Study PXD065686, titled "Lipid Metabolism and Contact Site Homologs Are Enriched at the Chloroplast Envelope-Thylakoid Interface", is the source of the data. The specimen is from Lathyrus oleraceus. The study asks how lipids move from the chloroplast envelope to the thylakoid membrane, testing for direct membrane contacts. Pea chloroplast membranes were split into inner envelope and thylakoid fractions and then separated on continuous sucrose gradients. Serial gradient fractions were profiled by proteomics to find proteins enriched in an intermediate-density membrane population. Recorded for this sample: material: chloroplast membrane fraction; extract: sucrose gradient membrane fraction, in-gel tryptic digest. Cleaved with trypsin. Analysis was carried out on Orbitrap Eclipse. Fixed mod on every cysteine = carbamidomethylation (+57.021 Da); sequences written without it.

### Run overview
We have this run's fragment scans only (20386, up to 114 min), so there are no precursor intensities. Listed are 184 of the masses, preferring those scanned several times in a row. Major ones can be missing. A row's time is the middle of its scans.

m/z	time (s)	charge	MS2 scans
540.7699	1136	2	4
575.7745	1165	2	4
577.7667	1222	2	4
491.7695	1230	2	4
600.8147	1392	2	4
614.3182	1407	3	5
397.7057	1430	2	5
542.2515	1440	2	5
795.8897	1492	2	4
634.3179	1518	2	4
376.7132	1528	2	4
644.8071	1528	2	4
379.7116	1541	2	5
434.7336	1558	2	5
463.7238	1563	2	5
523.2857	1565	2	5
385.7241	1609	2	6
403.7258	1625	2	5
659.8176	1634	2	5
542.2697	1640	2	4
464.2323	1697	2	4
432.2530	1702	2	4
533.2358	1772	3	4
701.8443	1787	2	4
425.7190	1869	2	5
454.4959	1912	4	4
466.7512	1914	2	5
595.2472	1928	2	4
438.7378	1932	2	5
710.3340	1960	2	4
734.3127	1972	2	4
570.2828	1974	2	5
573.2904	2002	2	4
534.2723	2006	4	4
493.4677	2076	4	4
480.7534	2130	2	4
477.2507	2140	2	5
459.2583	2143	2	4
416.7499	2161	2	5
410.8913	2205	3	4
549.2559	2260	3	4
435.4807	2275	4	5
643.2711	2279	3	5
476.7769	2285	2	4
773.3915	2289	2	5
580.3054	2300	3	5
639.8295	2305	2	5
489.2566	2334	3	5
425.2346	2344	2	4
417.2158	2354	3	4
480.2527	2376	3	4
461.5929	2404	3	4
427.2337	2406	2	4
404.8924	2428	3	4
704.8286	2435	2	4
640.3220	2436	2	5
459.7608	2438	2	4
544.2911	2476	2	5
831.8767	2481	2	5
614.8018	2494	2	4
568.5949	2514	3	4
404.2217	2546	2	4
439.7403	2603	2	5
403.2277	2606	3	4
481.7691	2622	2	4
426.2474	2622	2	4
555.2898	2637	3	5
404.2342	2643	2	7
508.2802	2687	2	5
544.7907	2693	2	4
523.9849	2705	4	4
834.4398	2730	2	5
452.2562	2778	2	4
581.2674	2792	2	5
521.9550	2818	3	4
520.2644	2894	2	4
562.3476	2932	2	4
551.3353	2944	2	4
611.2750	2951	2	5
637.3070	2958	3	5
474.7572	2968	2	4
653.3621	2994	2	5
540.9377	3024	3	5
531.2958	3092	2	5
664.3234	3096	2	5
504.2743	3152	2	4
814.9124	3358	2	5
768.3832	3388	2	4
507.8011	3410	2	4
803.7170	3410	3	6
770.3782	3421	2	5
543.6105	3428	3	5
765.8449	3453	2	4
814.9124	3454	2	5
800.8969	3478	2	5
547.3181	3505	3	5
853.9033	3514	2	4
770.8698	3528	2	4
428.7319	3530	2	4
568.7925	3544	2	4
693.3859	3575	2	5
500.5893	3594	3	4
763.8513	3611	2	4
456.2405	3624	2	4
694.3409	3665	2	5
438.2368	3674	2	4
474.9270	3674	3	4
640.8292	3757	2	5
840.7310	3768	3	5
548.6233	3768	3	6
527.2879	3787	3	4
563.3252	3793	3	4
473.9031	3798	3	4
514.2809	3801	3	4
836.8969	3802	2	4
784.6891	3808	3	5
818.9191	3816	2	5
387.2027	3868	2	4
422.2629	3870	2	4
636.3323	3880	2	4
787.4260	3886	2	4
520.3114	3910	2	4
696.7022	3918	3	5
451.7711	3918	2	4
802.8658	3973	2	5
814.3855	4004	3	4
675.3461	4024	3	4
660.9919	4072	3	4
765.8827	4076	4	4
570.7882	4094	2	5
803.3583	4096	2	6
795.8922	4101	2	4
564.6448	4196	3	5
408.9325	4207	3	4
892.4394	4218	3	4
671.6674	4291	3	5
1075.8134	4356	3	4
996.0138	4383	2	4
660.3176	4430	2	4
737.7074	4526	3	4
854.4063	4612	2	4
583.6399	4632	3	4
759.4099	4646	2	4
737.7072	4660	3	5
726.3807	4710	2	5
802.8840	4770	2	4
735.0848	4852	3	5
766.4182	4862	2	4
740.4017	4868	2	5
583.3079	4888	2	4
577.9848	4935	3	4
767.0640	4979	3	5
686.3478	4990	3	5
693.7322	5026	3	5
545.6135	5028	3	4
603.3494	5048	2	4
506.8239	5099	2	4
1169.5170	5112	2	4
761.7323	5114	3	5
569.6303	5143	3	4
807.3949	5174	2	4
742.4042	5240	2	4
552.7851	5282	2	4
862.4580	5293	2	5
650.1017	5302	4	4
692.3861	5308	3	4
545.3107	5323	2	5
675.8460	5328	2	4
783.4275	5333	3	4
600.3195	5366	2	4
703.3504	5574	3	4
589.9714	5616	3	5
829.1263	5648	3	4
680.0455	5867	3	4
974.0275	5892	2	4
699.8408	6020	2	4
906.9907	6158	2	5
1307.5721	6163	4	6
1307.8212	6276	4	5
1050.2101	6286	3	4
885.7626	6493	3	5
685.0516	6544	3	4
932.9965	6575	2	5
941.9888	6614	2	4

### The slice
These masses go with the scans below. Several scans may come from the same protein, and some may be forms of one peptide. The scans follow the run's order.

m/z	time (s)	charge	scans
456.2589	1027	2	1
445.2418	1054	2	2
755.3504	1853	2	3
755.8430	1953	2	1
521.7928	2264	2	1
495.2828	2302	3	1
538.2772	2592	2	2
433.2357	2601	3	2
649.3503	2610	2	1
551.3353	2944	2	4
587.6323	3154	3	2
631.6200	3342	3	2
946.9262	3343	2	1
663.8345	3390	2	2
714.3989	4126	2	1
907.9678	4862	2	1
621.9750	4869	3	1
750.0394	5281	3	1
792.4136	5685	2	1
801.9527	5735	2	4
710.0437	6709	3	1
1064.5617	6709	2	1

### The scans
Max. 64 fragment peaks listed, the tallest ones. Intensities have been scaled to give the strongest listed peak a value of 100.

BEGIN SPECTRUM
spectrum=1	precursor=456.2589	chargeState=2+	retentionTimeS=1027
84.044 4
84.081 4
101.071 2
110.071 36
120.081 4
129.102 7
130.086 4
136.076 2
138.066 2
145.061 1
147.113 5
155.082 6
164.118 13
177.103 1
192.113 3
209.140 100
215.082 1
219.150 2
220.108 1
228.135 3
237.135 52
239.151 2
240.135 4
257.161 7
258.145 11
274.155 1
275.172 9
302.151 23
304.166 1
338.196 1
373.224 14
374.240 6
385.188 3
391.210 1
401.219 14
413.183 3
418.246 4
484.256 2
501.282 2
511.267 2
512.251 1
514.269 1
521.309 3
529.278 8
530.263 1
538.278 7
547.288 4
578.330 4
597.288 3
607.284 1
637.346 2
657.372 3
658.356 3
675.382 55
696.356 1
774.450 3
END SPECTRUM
Putative IDs:
  HVPGFVQK, probability 99%
Assignments: [(147.11, "y1"), (275.17, "y2"), (374.24, "y3"), (521.31, "y4"), (578.33, "y5"), (675.38, "y6"), (338.20, "y6 2+"), (774.45, "y7"), (237.14, "b2"), (391.21, "b4"), (538.28, "b5"), (637.35, "b6"), (129.10, "y1-H2O"), (130.09, "y1-NH3"), (257.16, "y2-H2O"), (258.15, "y2-NH3"), (658.36, "y6-NH3"), (209.14, "a2"), (155.08, "internal PG"), (228.14, "internal VQ"), (302.15, "internal PGF"), (304.17, "internal GFV"), (401.22, "internal VPGF"), (529.28, "internal PGFVQ"), (84.04, "imm. Q-NH3"), (84.08, "imm. K-NH3"), (101.07, "imm. Q"), (110.07, "imm. H"), (120.08, "imm. F")]

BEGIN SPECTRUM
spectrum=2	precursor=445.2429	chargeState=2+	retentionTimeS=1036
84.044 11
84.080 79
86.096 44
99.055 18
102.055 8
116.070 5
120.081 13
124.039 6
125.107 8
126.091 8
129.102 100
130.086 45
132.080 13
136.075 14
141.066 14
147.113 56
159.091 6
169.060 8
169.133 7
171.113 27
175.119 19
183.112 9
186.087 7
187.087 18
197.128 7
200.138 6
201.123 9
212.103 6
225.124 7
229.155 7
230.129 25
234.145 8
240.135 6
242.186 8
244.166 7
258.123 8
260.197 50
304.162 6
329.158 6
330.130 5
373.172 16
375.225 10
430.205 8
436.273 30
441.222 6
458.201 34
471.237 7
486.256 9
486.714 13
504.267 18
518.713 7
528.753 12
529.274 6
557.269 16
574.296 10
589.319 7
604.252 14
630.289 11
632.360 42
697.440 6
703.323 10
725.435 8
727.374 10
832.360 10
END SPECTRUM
Putative IDs:
  AWKEDLK, probability 99%
Assignments: [(147.11, "y1"), (260.20, "y2"), (375.23, "y3"), (504.27, "y4"), (632.36, "y5"), (258.12, "b2"), (630.29, "b5"), (129.10, "y1-H2O"), (130.09, "y1-NH3"), (242.19, "y2-H2O"), (486.26, "y4-H2O"), (230.13, "a2"), (373.17, "internal KED"), (84.04, "imm. E-H2O"), (84.08, "imm. K-NH3"), (86.10, "imm. L/I"), (102.06, "imm. E"), (159.09, "imm. W")]

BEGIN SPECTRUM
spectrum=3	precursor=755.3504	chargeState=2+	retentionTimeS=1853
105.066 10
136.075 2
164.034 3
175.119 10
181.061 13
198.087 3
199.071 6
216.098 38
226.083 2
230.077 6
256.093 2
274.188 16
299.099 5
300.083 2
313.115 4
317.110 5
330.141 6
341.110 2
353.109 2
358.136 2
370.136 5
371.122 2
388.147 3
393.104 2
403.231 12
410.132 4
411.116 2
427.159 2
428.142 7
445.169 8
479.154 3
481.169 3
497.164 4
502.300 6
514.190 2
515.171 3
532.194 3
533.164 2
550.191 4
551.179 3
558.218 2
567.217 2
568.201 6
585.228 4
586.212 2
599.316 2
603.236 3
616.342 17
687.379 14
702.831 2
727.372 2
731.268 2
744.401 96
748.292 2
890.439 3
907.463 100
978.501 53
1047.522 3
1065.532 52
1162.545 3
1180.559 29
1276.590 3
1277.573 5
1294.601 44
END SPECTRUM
Putative IDs:
  SQNDSAYGANVEVR, probability 99%
Assignments: [(175.12, "y1"), (274.19, "y2"), (403.23, "y3"), (502.30, "y4"), (616.34, "y5"), (687.38, "y6"), (744.40, "y7"), (907.46, "y8"), (978.50, "y9"), (1065.53, "y10"), (1180.56, "y11"), (1294.60, "y12"), (216.10, "b2"), (330.14, "b3"), (445.17, "b4"), (532.19, "b5"), (603.24, "b6"), (599.32, "y5-NH3"), (727.37, "y7-NH3"), (890.44, "y8-NH3"), (1047.52, "y10-H2O"), (1162.55, "y11-H2O"), (1276.59, "y12-H2O"), (1277.57, "y12-NH3"), (702.83, "y13-H2O 2+"), (198.09, "b2-H2O"), (199.07, "b2-NH3"), (313.12, "b3-NH3"), (427.16, "b4-H2O"), (428.14, "b4-NH3"), (514.19, "b5-H2O"), (515.17, "b5-NH3"), (585.23, "b6-H2O"), (586.21, "b6-NH3"), (748.29, "b7-H2O"), (230.08, "internal ND"), (299.10, "internal NDS-H2O"), (317.11, "internal NDS"), (358.14, "internal QND"), (388.15, "internal NDSA"), (136.08, "imm. Y")]

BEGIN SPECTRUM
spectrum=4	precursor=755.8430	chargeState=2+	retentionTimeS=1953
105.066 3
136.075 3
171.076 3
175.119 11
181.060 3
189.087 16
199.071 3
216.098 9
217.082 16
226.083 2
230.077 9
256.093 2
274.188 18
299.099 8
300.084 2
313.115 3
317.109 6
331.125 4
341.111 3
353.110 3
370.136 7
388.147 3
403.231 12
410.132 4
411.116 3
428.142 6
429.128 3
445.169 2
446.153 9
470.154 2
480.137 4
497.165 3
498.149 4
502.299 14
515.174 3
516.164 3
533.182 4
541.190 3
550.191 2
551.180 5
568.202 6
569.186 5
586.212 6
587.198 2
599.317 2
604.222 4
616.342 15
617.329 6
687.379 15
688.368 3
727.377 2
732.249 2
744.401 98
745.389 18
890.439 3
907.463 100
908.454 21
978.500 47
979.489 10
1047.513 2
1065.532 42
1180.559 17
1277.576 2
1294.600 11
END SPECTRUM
Against scan 3, the neutral mass is about 0.99 Da heavier. Recurring here: scan 3's y5, y6, y7, y8, y9, y10, y11 and y12. Moved by the same mass: that scan's b2 to 217.08, b3 to 331.13, b4 to 446.15, b5 to 533.18, b6 to 604.22.
Putative IDs:
  SQ[+0.9840]NDSAYGANVEVR, probability 98%
Assignments: [(175.12, "y1"), (274.19, "y2"), (403.23, "y3"), (502.30, "y4"), (616.34, "y5"), (687.38, "y6"), (744.40, "y7"), (907.46, "y8"), (978.50, "y9"), (1065.53, "y10"), (1180.56, "y11"), (1294.60, "y12"), (217.08, "b2"), (331.13, "b3"), (446.15, "b4"), (533.18, "b5"), (604.22, "b6"), (599.32, "y5-NH3"), (727.38, "y7-NH3"), (890.44, "y8-NH3"), (1047.51, "y10-H2O"), (1277.58, "y12-NH3"), (199.07, "b2-H2O"), (313.12, "b3-H2O"), (428.14, "b4-H2O"), (429.13, "b4-NH3"), (515.17, "b5-H2O"), (586.21, "b6-H2O"), (587.20, "b6-NH3"), (189.09, "a2"), (230.08, "internal ND"), (299.10, "internal NDS-H2O"), (317.11, "internal NDS"), (388.15, "internal NDSA"), (136.08, "imm. Y")]

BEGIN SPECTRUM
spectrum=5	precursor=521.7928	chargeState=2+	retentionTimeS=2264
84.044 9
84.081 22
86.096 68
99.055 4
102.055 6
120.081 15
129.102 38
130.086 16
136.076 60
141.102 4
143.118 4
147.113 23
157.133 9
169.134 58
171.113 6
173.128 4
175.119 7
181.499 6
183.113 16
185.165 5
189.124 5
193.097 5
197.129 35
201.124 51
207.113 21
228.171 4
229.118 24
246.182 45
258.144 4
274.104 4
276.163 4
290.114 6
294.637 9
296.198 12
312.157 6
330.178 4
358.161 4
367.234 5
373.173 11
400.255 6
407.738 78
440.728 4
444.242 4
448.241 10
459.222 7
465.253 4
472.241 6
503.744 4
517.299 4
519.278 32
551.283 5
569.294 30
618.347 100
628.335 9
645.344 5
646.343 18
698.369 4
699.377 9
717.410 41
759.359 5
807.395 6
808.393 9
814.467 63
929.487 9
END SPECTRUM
Putative IDs:
  IDPVVASDVK, probability 99%
Assignments: [(147.11, "y1"), (246.18, "y2"), (448.24, "y4"), (519.28, "y5"), (618.35, "y6"), (717.41, "y7"), (814.47, "y8"), (407.74, "y8 2+"), (929.49, "y9"), (465.25, "y9 2+"), (229.12, "b2"), (129.10, "y1-H2O"), (130.09, "y1-NH3"), (228.17, "y2-H2O"), (201.12, "a2"), (143.12, "internal VA-CO"), (169.13, "internal PV-CO"), (171.11, "internal VA"), (197.13, "internal PV"), (258.14, "internal VAS"), (274.10, "internal ASD"), (296.20, "internal PVV"), (312.16, "internal DPV"), (367.23, "internal PVVA"), (373.17, "internal VASD"), (569.29, "internal PVVASD"), (84.08, "imm. K-NH3"), (86.10, "imm. L/I")]

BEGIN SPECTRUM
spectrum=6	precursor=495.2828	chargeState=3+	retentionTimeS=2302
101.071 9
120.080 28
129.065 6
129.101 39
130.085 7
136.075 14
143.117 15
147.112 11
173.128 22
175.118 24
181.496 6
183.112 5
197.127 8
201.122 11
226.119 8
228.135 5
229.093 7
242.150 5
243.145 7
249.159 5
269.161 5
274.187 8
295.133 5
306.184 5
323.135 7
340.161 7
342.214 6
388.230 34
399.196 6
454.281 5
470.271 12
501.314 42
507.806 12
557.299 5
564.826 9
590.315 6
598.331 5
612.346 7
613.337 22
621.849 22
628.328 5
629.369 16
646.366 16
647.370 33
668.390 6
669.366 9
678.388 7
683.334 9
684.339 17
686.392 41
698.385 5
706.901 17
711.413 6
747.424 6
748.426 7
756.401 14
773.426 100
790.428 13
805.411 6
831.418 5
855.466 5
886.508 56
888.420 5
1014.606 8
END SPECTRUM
Putative IDs:
  AGLNNKLSGQINVR, probability 99%
Assignments: [(175.12, "y1"), (274.19, "y2"), (388.23, "y3"), (501.31, "y4"), (629.37, "y5"), (686.39, "y6"), (773.43, "y7"), (886.51, "y8"), (1014.61, "y9"), (507.81, "y9 2+"), (564.83, "y10 2+"), (621.85, "y11 2+"), (678.39, "y12 2+"), (706.90, "y13 2+"), (129.07, "b2"), (242.15, "b3"), (598.33, "b6"), (711.41, "b7"), (855.47, "b9"), (612.35, "y5-NH3"), (669.37, "y6-NH3"), (756.40, "y7-NH3"), (613.34, "y11-NH3 2+"), (698.39, "y13-NH3 2+"), (101.07, "a2"), (173.13, "internal LS-CO"), (183.11, "internal LS-H2O"), (201.12, "internal LS"), (228.14, "internal LN"), (229.09, "internal NN"), (243.15, "internal NK"), (399.20, "internal GLNN"), (470.27, "internal LNNK")]

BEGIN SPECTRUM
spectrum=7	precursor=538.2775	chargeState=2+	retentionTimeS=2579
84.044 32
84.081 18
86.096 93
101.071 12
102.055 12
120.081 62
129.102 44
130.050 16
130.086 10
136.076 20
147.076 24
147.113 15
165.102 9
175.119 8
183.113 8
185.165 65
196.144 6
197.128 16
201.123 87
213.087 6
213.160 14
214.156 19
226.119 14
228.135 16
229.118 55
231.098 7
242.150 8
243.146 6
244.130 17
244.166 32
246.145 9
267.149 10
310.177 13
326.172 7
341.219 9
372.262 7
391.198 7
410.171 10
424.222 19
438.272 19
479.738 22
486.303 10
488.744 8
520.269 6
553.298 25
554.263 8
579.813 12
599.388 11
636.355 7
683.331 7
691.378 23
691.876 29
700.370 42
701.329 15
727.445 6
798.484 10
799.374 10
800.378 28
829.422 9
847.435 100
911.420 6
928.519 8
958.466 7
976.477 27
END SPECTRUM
Putative IDs:
  VEFFDKYK, probability 99%
Assignments: [(147.11, "y1"), (310.18, "y2"), (438.27, "y3"), (553.30, "y4"), (700.37, "y5"), (847.44, "y6"), (424.22, "y6 2+"), (976.48, "y7"), (488.74, "y7 2+"), (229.12, "b2"), (129.10, "y1-H2O"), (130.09, "y1-NH3"), (829.42, "y6-H2O"), (958.47, "y7-H2O"), (479.74, "y7-H2O 2+"), (201.12, "a2"), (244.13, "internal DK"), (391.20, "internal FDK"), (410.17, "internal FFD"), (554.26, "internal FDKY"), (84.04, "imm. E-H2O"), (84.08, "imm. K-NH3"), (102.06, "imm. E"), (120.08, "imm. F"), (136.08, "imm. Y")]
Apparently also in the isolation window: IVQLTEEAQLNKPK, charge 3, m/z 537.64; its peaks: b2 213.16, y2 244.17, b3 341.22, y3 372.26, y4 486.30, y5 599.39, y6 727.45, y7 798.48

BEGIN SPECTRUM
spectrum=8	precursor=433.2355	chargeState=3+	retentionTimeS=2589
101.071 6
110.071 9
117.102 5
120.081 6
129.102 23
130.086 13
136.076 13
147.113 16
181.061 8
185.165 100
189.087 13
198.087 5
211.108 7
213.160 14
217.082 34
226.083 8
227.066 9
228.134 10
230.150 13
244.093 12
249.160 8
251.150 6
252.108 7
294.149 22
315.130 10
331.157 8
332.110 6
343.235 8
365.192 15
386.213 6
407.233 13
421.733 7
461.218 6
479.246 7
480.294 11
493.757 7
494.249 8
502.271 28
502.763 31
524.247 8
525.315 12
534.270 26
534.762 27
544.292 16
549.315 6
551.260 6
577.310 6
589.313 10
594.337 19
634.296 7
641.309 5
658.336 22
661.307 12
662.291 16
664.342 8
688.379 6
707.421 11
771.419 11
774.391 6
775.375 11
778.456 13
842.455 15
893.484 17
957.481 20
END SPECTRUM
Putative IDs:
  LVQDALNHLM[+15.9949]K, probability 99%
Assignments: [(147.11, "y1"), (294.15, "y2"), (407.23, "y3"), (544.29, "y4"), (658.34, "y5"), (771.42, "y6"), (386.21, "y6 2+"), (842.46, "y7"), (421.73, "y7 2+"), (957.48, "y8"), (479.25, "y8 2+"), (213.16, "b2"), (129.10, "y1-H2O"), (130.09, "y1-NH3"), (230.15, "y2-CH4SO"), (343.24, "y3-CH4SO"), (480.29, "y4-CH4SO"), (594.34, "y5-CH4SO"), (641.31, "y5-NH3"), (707.42, "y6-CH4SO"), (778.46, "y7-CH4SO"), (893.48, "y8-CH4SO"), (534.27, "y9-H2O 2+"), (534.76, "y9-NH3 2+"), (185.17, "a2"), (228.13, "internal VQ"), (244.09, "internal QD"), (251.15, "internal HL"), (252.11, "internal NH"), (315.13, "internal QDA"), (365.19, "internal LNH"), (101.07, "imm. Q"), (110.07, "imm. H")]

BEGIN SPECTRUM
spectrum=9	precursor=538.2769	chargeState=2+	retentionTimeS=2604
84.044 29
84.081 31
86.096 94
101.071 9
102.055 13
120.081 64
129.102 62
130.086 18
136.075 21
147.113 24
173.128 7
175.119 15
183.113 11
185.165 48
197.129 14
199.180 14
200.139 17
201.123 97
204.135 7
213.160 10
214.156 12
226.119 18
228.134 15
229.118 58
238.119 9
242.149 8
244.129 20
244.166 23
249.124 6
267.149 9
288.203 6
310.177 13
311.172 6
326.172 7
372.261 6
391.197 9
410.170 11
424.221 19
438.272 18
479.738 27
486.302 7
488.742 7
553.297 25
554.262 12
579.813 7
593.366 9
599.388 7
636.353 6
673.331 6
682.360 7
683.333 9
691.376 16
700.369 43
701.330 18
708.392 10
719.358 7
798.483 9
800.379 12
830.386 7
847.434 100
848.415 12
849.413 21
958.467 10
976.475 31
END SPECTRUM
The same precursor as scan 7 and at about the same time. Recurring here: that scan's y2, y3, y4, y5, y6, y6 2+, y7 and y7 2+.
Putative IDs:
  VEFFDKYK, probability 99%
Assignments: [(147.11, "y1"), (310.18, "y2"), (438.27, "y3"), (553.30, "y4"), (700.37, "y5"), (847.43, "y6"), (424.22, "y6 2+"), (976.48, "y7"), (488.74, "y7 2+"), (229.12, "b2"), (129.10, "y1-H2O"), (130.09, "y1-NH3"), (682.36, "y5-H2O"), (683.33, "y5-NH3"), (958.47, "y7-H2O"), (479.74, "y7-H2O 2+"), (201.12, "a2"), (244.13, "internal DK"), (391.20, "internal FDK"), (410.17, "internal FFD"), (554.26, "internal FDKY"), (84.04, "imm. E-H2O"), (84.08, "imm. K-NH3"), (102.06, "imm. E"), (120.08, "imm. F"), (136.08, "imm. Y")]
Apparently also in the isolation window: IVQLTEEAQLNKPK, charge 3, m/z 537.64; its peaks: b2 213.16, y2 244.17, y3 372.26, y4 486.30, y5 599.39, y7 798.48

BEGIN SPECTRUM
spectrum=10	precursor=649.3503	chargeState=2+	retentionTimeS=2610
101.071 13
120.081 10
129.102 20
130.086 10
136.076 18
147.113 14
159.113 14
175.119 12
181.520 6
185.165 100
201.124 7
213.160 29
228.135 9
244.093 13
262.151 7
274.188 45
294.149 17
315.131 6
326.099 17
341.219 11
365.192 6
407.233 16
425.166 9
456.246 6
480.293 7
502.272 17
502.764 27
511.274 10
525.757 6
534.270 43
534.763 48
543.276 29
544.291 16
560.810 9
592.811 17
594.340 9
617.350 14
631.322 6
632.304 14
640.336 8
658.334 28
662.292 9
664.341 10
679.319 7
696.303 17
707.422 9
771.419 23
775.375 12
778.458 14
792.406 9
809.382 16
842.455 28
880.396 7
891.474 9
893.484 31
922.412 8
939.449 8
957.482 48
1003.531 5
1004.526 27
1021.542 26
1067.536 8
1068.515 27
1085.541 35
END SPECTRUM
The same neutral mass as scan 8, in a different charge state and at about the same time. Shared peaks include that scan's y1, y2, y3, y4, y5, y6, y7 and y8.
Putative IDs:
  LVQDALNHLM[+15.9949]K, probability 99%
Assignments: [(147.11, "y1"), (294.15, "y2"), (407.23, "y3"), (544.29, "y4"), (658.33, "y5"), (771.42, "y6"), (842.46, "y7"), (957.48, "y8"), (1085.54, "y9"), (543.28, "y9 2+"), (592.81, "y10 2+"), (213.16, "b2"), (341.22, "b3"), (456.25, "b4"), (891.47, "b8"), (129.10, "y1-H2O"), (130.09, "y1-NH3"), (480.29, "y4-CH4SO"), (594.34, "y5-CH4SO"), (707.42, "y6-CH4SO"), (778.46, "y7-CH4SO"), (893.48, "y8-CH4SO"), (1021.54, "y9-CH4SO"), (1067.54, "y9-H2O"), (1068.52, "y9-NH3"), (511.27, "y9-CH4SO 2+"), (534.27, "y9-H2O 2+"), (534.76, "y9-NH3 2+"), (560.81, "y10-CH4SO 2+"), (185.17, "a2"), (617.35, "p-CH4SO 2+"), (228.14, "internal VQ"), (244.09, "internal QD"), (315.13, "internal QDA"), (365.19, "internal LNH"), (101.07, "imm. Q")]

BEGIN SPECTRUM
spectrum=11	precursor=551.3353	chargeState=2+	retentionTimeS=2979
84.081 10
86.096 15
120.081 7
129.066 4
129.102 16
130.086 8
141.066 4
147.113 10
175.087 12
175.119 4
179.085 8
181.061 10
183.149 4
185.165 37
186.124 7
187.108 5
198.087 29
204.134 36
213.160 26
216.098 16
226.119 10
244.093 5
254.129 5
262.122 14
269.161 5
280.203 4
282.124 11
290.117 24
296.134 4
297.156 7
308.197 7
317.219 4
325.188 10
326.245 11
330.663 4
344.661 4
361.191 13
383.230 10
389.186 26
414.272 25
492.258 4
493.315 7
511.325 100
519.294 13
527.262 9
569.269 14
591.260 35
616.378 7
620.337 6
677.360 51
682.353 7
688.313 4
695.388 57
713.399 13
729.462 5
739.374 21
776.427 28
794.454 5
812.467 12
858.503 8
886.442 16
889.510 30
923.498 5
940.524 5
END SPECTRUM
Putative IDs:
  LVLVGSTGTVR, probability 98%
Assignments: [(175.12, "y1"), (620.34, "y6"), (677.36, "y7"), (776.43, "y8"), (889.51, "y9"), (213.16, "b2"), (326.25, "b3"), (185.17, "a2"), (86.10, "imm. L/I")]

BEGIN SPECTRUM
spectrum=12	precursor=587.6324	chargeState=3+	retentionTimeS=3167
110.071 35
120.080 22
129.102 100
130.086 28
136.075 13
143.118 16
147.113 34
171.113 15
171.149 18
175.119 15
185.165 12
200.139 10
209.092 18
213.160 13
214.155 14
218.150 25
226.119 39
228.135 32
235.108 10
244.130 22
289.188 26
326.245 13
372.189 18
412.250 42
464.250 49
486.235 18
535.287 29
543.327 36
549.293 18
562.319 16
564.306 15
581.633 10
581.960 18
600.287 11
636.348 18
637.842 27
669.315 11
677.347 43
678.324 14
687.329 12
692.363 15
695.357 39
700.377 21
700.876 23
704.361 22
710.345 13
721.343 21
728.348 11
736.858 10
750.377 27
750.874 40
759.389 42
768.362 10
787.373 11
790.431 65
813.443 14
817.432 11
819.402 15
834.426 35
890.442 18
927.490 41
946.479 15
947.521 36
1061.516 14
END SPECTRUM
Putative IDs:
  DKQDFSIHLDSSVAAK, probability 99%
Assignments: [(147.11, "y1"), (218.15, "y2"), (289.19, "y3"), (562.32, "y6"), (677.35, "y7"), (790.43, "y8"), (927.49, "y9"), (464.25, "y9 2+"), (564.31, "y11 2+"), (637.84, "y12 2+"), (695.36, "y13 2+"), (759.39, "y14 2+"), (549.29, "y15 3+"), (244.13, "b2"), (372.19, "b3"), (486.24, "b8 2+"), (600.29, "b10 2+"), (687.33, "b12 2+"), (736.86, "b13 2+"), (129.10, "y1-H2O"), (130.09, "y1-NH3"), (200.14, "y2-H2O"), (750.38, "y14-H2O 2+"), (750.87, "y14-NH3 2+"), (226.12, "b2-H2O"), (235.11, "b4-H2O 2+"), (678.32, "b12-H2O 2+"), (728.35, "b13-NH3 2+"), (581.63, "p-H2O 3+"), (581.96, "p-NH3 3+"), (143.12, "internal VA-CO"), (171.11, "internal VA"), (110.07, "imm. H"), (120.08, "imm. F")]

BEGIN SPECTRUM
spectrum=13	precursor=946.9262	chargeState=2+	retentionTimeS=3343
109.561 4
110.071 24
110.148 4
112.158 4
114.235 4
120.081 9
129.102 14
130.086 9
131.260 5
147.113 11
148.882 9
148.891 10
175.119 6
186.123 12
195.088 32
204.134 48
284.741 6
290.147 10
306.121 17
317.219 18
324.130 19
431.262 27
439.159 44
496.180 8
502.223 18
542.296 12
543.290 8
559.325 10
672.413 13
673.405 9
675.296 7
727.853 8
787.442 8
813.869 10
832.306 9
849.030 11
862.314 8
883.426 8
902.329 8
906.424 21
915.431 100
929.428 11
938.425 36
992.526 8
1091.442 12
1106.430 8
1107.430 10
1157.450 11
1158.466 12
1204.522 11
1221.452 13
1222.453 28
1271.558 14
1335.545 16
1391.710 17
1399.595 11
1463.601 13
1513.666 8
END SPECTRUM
Putative IDs:
  HGEN[+0.9840]GSTM[+15.9949]AGFDIQNIGK, probability 99%
Assignments: [(147.11, "y1"), (204.13, "y2"), (317.22, "y3"), (431.26, "y4"), (559.33, "y5"), (672.41, "y6"), (787.44, "y7"), (727.85, "y14 2+"), (195.09, "b2"), (324.13, "b3"), (439.16, "b4"), (496.18, "b5"), (902.33, "b9"), (1106.43, "b11"), (1221.45, "b12"), (129.10, "y1-H2O"), (130.09, "y1-NH3"), (186.12, "y2-H2O"), (542.30, "y5-NH3"), (306.12, "b3-H2O"), (1157.45, "b12-CH4SO"), (938.43, "p-NH3 2+"), (110.07, "imm. H"), (120.08, "imm. F"), (1107.43, "b11 13C")]

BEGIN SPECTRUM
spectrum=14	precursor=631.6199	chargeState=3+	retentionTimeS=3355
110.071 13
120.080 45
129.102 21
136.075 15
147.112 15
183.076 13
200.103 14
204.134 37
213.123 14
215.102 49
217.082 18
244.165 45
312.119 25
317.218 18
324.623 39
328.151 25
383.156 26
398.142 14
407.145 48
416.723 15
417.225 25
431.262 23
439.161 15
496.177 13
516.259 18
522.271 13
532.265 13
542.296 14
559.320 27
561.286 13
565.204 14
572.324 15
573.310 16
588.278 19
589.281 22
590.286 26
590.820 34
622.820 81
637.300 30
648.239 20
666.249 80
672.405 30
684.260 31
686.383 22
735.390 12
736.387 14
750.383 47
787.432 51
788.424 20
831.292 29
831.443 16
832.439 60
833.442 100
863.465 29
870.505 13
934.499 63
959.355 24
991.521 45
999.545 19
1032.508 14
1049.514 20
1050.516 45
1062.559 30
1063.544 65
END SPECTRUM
Putative IDs:
  HGENGSTM[+15.9949]AGFDIQDIGK, probability 90%
Assignments: [(147.11, "y1"), (204.13, "y2"), (317.22, "y3"), (788.42, "y7"), (1063.54, "y10"), (532.27, "y10 2+"), (129.10, "y1-H2O"), (542.30, "y5-H2O"), (565.20, "b6-NH3"), (666.25, "b7-NH3"), (407.15, "b8-NH3 2+"), (110.07, "imm. H"), (120.08, "imm. F")]

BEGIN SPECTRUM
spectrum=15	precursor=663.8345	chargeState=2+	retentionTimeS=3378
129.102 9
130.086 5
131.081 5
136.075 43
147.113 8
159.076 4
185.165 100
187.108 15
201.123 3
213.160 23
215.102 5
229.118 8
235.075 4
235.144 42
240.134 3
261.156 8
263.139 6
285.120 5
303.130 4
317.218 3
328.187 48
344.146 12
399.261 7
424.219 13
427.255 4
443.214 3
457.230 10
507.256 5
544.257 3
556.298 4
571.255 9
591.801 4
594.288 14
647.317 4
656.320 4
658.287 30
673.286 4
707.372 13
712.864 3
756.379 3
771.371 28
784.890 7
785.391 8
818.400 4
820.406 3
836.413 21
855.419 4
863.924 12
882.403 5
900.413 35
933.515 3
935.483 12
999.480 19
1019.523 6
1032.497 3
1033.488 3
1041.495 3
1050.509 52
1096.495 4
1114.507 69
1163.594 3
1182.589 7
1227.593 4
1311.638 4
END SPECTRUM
Putative IDs:
  VIDVELSM[+15.9949]YNK, probability 99%
Assignments: [(147.11, "y1"), (261.16, "y2"), (424.22, "y3"), (571.26, "y4"), (658.29, "y5"), (771.37, "y6"), (900.41, "y7"), (999.48, "y8"), (1114.51, "y9"), (1227.59, "y10"), (213.16, "b2"), (328.19, "b3"), (427.26, "b4"), (556.30, "b5"), (129.10, "y1-H2O"), (130.09, "y1-NH3"), (507.26, "y4-CH4SO"), (594.29, "y5-CH4SO"), (707.37, "y6-CH4SO"), (836.41, "y7-CH4SO"), (882.40, "y7-H2O"), (935.48, "y8-CH4SO"), (1050.51, "y9-CH4SO"), (1096.50, "y9-H2O"), (1163.59, "y10-CH4SO"), (185.17, "a2"), (399.26, "a4"), (187.11, "internal DV-CO"), (201.12, "internal LS"), (215.10, "internal DV"), (229.12, "internal ID"), (235.08, "internal SM[+15.9949]"), (344.15, "internal DVE"), (457.23, "internal IDVE"), (136.08, "imm. Y")]

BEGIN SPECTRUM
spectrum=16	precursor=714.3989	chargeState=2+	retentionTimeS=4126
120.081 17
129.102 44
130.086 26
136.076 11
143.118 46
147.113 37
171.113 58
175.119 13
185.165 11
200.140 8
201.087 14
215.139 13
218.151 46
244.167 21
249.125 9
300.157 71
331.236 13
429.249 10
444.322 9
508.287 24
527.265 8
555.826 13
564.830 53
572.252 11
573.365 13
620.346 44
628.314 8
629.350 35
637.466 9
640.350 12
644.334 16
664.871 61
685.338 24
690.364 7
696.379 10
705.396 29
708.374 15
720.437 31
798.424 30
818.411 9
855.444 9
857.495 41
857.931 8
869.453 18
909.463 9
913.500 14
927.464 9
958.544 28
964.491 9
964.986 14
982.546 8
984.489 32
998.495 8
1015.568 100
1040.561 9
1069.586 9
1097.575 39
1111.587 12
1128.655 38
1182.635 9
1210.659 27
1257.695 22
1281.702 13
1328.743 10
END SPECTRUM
Putative IDs:
  VAELGTHFELLAK, probability 99%
Assignments: [(147.11, "y1"), (218.15, "y2"), (331.24, "y3"), (444.32, "y4"), (573.37, "y5"), (720.44, "y6"), (857.50, "y7"), (429.25, "y7 2+"), (958.54, "y8"), (1015.57, "y9"), (508.29, "y9 2+"), (1128.66, "y10"), (564.83, "y10 2+"), (1257.70, "y11"), (629.35, "y11 2+"), (1328.74, "y12"), (664.87, "y12 2+"), (171.11, "b2"), (300.16, "b3"), (708.37, "b7"), (855.44, "b8"), (984.49, "b9"), (1097.58, "b10"), (1210.66, "b11"), (1281.70, "b12"), (129.10, "y1-H2O"), (130.09, "y1-NH3"), (200.14, "y2-H2O"), (555.83, "y10-H2O 2+"), (620.35, "y11-H2O 2+"), (690.36, "b7-H2O"), (143.12, "a2"), (705.40, "p-H2O 2+"), (201.09, "internal AE"), (527.27, "internal HFEL"), (120.08, "imm. F")]

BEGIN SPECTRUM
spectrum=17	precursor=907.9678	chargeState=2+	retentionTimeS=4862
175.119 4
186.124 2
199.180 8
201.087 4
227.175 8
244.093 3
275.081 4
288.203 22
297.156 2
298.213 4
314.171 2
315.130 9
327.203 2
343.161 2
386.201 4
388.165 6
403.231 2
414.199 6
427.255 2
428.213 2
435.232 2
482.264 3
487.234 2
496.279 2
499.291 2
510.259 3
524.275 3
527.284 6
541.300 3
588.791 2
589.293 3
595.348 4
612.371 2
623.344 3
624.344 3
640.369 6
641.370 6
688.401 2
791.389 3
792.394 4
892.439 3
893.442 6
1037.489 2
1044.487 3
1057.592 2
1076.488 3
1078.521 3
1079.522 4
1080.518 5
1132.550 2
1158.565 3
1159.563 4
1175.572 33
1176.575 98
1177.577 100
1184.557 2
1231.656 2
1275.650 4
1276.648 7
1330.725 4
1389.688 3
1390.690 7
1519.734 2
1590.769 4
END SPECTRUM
Putative IDs:
  LLAENVPWTSTAEDIR, probability 99%
Assignments: [(175.12, "y1"), (288.20, "y2"), (403.23, "y3"), (791.39, "y7"), (892.44, "y8"), (1078.52, "y9"), (1175.57, "y10"), (227.18, "b2"), (298.21, "b3"), (427.26, "b4"), (541.30, "b5"), (640.37, "b6"), (386.20, "y3-NH3"), (524.28, "b5-NH3"), (623.34, "b6-NH3"), (199.18, "a2"), (612.37, "a6"), (314.17, "internal LAE"), (315.13, "internal AEN"), (343.16, "internal ENV"), (414.20, "internal AENV"), (428.21, "internal LAEN")]

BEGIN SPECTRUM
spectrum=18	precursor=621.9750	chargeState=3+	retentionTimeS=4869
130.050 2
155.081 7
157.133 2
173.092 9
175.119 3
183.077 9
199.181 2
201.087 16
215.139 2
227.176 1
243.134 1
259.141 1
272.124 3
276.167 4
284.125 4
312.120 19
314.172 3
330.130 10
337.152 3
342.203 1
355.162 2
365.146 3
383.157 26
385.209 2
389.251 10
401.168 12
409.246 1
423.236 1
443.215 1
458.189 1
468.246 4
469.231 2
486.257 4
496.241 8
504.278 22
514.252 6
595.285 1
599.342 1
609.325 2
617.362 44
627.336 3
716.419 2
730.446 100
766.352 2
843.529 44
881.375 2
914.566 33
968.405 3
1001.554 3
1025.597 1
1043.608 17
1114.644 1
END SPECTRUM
Putative IDs:
  VNDEVLLLSDGNGDFTR, probability 90%
Assignments: [(175.12, "y1"), (276.17, "y2"), (423.24, "y3"), (595.29, "y5"), (766.35, "y7"), (881.38, "y8"), (968.41, "y9"), (458.19, "b4"), (259.14, "y2-NH3"), (312.12, "b3-NH3")]
Apparently also in the isolation window: EAEAILLDITR, charge 2, m/z 622.35; its peaks: b2 201.09, b3 330.13, y3 389.25, b4 401.17, y4 504.28, b5 514.25, y5 617.36, b6 627.34, y6 730.45, y7 843.53, y8 914.57, y9 1043.61, y10 1114.64

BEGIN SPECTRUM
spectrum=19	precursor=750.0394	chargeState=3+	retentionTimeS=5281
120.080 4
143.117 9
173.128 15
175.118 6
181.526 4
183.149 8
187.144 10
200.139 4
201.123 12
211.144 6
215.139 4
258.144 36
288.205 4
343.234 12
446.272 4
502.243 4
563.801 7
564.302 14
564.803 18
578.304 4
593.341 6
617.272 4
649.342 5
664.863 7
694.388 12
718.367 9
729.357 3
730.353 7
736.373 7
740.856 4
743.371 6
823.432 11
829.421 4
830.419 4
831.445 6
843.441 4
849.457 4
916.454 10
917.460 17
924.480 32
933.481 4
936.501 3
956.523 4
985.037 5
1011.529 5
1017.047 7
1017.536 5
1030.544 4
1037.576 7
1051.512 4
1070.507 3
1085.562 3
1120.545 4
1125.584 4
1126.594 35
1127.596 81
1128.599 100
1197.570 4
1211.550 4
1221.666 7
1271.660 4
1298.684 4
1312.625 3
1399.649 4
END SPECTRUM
Putative IDs:
  AHGLAQASISDCITETFSAIR, probability 99%
Assignments: [(175.12, "y1"), (288.21, "y2"), (446.27, "y4"), (593.34, "y5"), (694.39, "y6"), (823.43, "y7"), (924.48, "y8"), (1037.58, "y9"), (1312.63, "y11"), (1399.65, "y12"), (578.30, "b6"), (649.34, "b7"), (736.37, "b8"), (849.46, "b9"), (936.50, "b10"), (1051.51, "b11"), (1211.55, "b12"), (718.37, "b8-H2O"), (831.45, "b9-H2O"), (120.08, "imm. F")]

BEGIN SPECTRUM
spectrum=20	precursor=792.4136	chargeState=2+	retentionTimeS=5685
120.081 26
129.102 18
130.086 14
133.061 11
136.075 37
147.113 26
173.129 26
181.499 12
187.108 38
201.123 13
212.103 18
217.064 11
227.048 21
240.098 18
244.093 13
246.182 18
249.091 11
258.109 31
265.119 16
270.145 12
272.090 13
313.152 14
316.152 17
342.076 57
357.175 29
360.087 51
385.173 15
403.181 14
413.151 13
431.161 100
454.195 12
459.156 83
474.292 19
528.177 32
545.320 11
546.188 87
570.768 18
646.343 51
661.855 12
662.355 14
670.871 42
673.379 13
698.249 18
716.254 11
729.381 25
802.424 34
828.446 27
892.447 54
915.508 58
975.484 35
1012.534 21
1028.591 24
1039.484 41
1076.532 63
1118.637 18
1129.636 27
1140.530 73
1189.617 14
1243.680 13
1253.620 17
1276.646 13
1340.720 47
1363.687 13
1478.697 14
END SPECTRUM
Putative IDs:
  DQPNTLLEQWIAR, probability 99%
Assignments: [(545.32, "y4"), (673.38, "y5"), (802.42, "y6"), (915.51, "y7"), (1028.59, "y8"), (1129.64, "y9"), (1243.68, "y10"), (670.87, "y11 2+"), (244.09, "b2"), (662.36, "y11-NH3 2+"), (313.15, "a3")]

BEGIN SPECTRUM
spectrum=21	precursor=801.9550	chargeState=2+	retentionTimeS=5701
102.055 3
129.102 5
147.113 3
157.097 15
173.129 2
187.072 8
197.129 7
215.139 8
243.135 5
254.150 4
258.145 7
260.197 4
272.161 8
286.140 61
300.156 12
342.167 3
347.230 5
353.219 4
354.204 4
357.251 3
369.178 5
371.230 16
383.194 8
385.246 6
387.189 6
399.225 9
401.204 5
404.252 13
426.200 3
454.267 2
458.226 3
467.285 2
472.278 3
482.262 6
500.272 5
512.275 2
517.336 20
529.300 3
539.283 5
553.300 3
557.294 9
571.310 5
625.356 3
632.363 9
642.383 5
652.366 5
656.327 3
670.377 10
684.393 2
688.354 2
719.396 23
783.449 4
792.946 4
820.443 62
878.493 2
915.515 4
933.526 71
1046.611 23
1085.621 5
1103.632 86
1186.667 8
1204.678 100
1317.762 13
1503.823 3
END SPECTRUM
Putative IDs:
  VGEITGLLTSDLGSLK, probability 99%
Assignments: [(147.11, "y1"), (260.20, "y2"), (347.23, "y3"), (404.25, "y4"), (517.34, "y5"), (632.36, "y6"), (719.40, "y7"), (820.44, "y8"), (933.53, "y9"), (1046.61, "y10"), (1103.63, "y11"), (1204.68, "y12"), (1317.76, "y13"), (1503.82, "y15"), (157.10, "b2"), (286.14, "b3"), (399.23, "b4"), (500.27, "b5"), (557.29, "b6"), (670.38, "b7"), (915.52, "y9-H2O"), (1085.62, "y11-H2O"), (1186.67, "y12-H2O"), (482.26, "b5-H2O"), (539.28, "b6-H2O"), (652.37, "b7-H2O"), (129.10, "a2"), (258.15, "a3"), (371.23, "a4"), (472.28, "a5"), (529.30, "a6"), (642.38, "a7"), (792.95, "p-H2O 2+"), (187.07, "internal GE"), (197.13, "internal IT-H2O"), (215.14, "internal IT"), (243.14, "internal EI"), (254.15, "internal ITG-H2O"), (272.16, "internal ITG"), (300.16, "internal GEI"), (385.25, "internal ITGL"), (401.20, "internal GEIT"), (102.06, "imm. E")]

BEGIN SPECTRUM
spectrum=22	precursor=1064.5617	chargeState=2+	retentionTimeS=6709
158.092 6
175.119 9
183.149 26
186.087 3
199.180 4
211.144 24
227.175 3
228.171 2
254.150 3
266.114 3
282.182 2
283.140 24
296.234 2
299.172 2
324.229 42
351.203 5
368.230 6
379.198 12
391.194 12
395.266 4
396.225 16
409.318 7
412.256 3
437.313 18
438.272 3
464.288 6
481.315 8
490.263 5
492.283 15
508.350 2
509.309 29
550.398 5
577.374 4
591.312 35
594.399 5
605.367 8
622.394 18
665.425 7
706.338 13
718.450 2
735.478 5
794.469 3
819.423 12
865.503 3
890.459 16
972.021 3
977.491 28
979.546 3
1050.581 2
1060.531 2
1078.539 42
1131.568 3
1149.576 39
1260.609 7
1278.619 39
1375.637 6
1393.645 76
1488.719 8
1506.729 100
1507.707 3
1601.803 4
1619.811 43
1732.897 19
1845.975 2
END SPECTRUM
Putative IDs:
  NAPILILDEATSALDTVSER, probability 99%
Assignments: [(175.12, "y1"), (391.19, "y3"), (490.26, "y4"), (591.31, "y5"), (706.34, "y6"), (819.42, "y7"), (890.46, "y8"), (977.49, "y9"), (1078.54, "y10"), (1149.58, "y11"), (1278.62, "y12"), (1393.65, "y13"), (1506.73, "y14"), (1619.81, "y15"), (1732.90, "y16"), (1845.98, "y17"), (972.02, "y18 2+"), (186.09, "b2"), (283.14, "b3"), (396.23, "b4"), (509.31, "b5"), (622.39, "b6"), (735.48, "b7"), (979.55, "b9"), (1050.58, "b10"), (1060.53, "y10-H2O"), (1131.57, "y11-H2O"), (1260.61, "y12-H2O"), (1375.64, "y13-H2O"), (1488.72, "y14-H2O"), (1601.80, "y15-H2O"), (266.11, "b3-NH3"), (379.20, "b4-NH3"), (492.28, "b5-NH3"), (605.37, "b6-NH3"), (718.45, "b7-NH3"), (158.09, "a2"), (368.23, "a4"), (481.32, "a5"), (594.40, "a6"), (183.15, "internal PI-CO"), (199.18, "internal IL-CO"), (211.14, "internal PI"), (227.18, "internal IL"), (282.18, "internal API"), (324.23, "internal PIL"), (395.27, "internal APIL"), (437.31, "internal PILI"), (550.40, "internal PILIL"), (665.43, "internal PILILD")]

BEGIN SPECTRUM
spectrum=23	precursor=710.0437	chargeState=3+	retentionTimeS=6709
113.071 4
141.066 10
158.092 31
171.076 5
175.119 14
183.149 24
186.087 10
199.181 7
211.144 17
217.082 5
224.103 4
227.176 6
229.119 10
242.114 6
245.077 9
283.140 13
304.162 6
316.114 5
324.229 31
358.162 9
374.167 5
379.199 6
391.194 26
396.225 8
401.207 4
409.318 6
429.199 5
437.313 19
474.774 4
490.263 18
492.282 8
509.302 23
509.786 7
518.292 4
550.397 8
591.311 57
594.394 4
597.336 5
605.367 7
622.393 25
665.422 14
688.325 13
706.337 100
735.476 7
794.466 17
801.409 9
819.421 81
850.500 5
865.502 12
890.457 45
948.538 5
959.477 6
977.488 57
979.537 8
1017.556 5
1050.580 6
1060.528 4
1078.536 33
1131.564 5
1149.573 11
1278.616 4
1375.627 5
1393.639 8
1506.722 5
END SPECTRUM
Same neutral mass as scan 22, at another charge and at about the same time. Shared peaks include scan 22's y7, y8, y9, y10, y11, y12, y13 and y14.
Putative IDs:
  NAPILILDEATSALDTVSER, probability 99%
Assignments: [(175.12, "y1"), (304.16, "y2"), (391.19, "y3"), (490.26, "y4"), (591.31, "y5"), (706.34, "y6"), (819.42, "y7"), (890.46, "y8"), (977.49, "y9"), (1078.54, "y10"), (1149.57, "y11"), (1278.62, "y12"), (1393.64, "y13"), (1506.72, "y14"), (186.09, "b2"), (283.14, "b3"), (396.23, "b4"), (622.39, "b6"), (735.48, "b7"), (850.50, "b8"), (979.54, "b9"), (1050.58, "b10"), (374.17, "y3-NH3"), (688.33, "y6-H2O"), (801.41, "y7-H2O"), (401.21, "y7-H2O 2+"), (959.48, "y9-H2O"), (1060.53, "y10-H2O"), (1131.56, "y11-H2O"), (1375.63, "y13-H2O"), (379.20, "b4-NH3"), (492.28, "b5-NH3"), (605.37, "b6-NH3"), (158.09, "a2"), (594.39, "a6"), (183.15, "internal PI-CO"), (199.18, "internal IL-CO"), (211.14, "internal PI"), (217.08, "internal DT"), (227.18, "internal IL"), (229.12, "internal LD"), (245.08, "internal DE"), (316.11, "internal DEA"), (324.23, "internal PIL"), (358.16, "internal LDE"), (429.20, "internal LDEA"), (437.31, "internal PILI"), (550.40, "internal PILIL"), (665.42, "internal PILILD")]

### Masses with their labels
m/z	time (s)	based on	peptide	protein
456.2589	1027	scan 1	HVPGFVQK	Glutaredoxin-dependent peroxiredoxin (A0A9D5AXF8)
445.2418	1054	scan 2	AWKEDLK	Glutaredoxin-dependent peroxiredoxin (A0A9D5AXF8)
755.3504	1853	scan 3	SQNDSAYGANVEVR	AIG1-type G domain-containing protein (A0A9D4VKW4)
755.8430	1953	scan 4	SQ[+0.9840]NDSAYGANVEVR	AIG1-type G domain-containing protein (A0A9D4VKW4)
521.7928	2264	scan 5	IDPVVASDVK	Carboxymethylenebutenolidase homolog (A0A9D4YIN0)
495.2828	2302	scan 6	AGLNNKLSGQINVR	AIG1-type G domain-containing protein (A0A9D4VKW4)
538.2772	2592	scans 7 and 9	VEFFDKYK	ABC transporter B member 28 (A0A9D5GX69)
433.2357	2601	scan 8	LVQDALNHLM[+15.9949]K	ABC transporter B member 28 (A0A9D5GX69)
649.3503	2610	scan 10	LVQDALNHLM[+15.9949]K	ABC transporter B member 28 (A0A9D5GX69)
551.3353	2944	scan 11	LVLVGSTGTVR	AIG1-type G domain-containing protein (A0A9D4VKW4)
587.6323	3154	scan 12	DKQDFSIHLDSSVAAK	AIG1-type G domain-containing protein (A0A9D4VKW4)
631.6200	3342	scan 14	HGENGSTM[+15.9949]AGFDIQDIGK	AIG1-type G domain-containing protein (A0A9D4VKW4) (or a close relative)
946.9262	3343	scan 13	HGEN[+0.9840]GSTM[+15.9949]AGFDIQNIGK	AIG1-type G domain-containing protein (A0A9D4VKW4)
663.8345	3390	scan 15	VIDVELSM[+15.9949]YNK	RRM domain-containing protein (A0A9D4WMP7)
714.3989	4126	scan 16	VAELGTHFELLAK	ABC transporter B member 28 (A0A9D5GX69)
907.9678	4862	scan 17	LLAENVPWTSTAEDIR	RRM domain-containing protein (A0A9D4WMP7)
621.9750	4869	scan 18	VNDEVLLLSDGNGDFTR	Glutaredoxin-dependent peroxiredoxin (A0A9D5AXF8)
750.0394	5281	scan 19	AHGLAQASISDCITETFSAIR	ABC transporter B member 28 (A0A9D5GX69)
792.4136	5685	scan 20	DQPNTLLEQWIAR	Carboxymethylenebutenolidase homolog (A0A9D4YIN0)
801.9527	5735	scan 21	VGEITGLLTSDLGSLK	ABC transporter B member 28 (A0A9D5GX69)
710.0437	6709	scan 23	NAPILILDEATSALDTVSER	ABC transporter B member 28 (A0A9D5GX69)
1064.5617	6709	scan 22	NAPILILDEATSALDTVSER	ABC transporter B member 28 (A0A9D5GX69)

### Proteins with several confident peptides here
- Scans 1, 2 and 18: 3 peptides of Glutaredoxin-dependent peroxiredoxin (KIW84_031438, A0A9D5AXF8). These scans cover residues 108-115 and 140-163 of its 217 residues.
- Scans 3, 4, 6, 11, 12, 13 and 14: 6 peptides of AIG1-type G domain-containing protein (KIW84_071688, A0A9D4VKW4). These scans cover residues 1264-1297, 1346-1370 and 1418-1431 of its 1467 residues. 1 of the peptides could also come from a close relative.
- Scans 5 and 20: 2 peptides of Carboxymethylenebutenolidase homolog (KIW84_010003, A0A9D4YIN0). These scans cover residues 173-185 and 250-259 of its 331 residues.
- Scans 7, 8, 9, 10, 16, 19, 21, 22 and 23: 6 peptides of ABC transporter B member 28 (KIW84_013051, A0A9D5GX69). These scans cover residues 196-219, 280-300, 630-660 and 688-700 of its 716 residues.
- Scans 15 and 17: 2 peptides of RRM domain-containing protein (KIW84_051668, A0A9D4WMP7). These scans cover residues 98-113 and 122-132 of its 297 residues.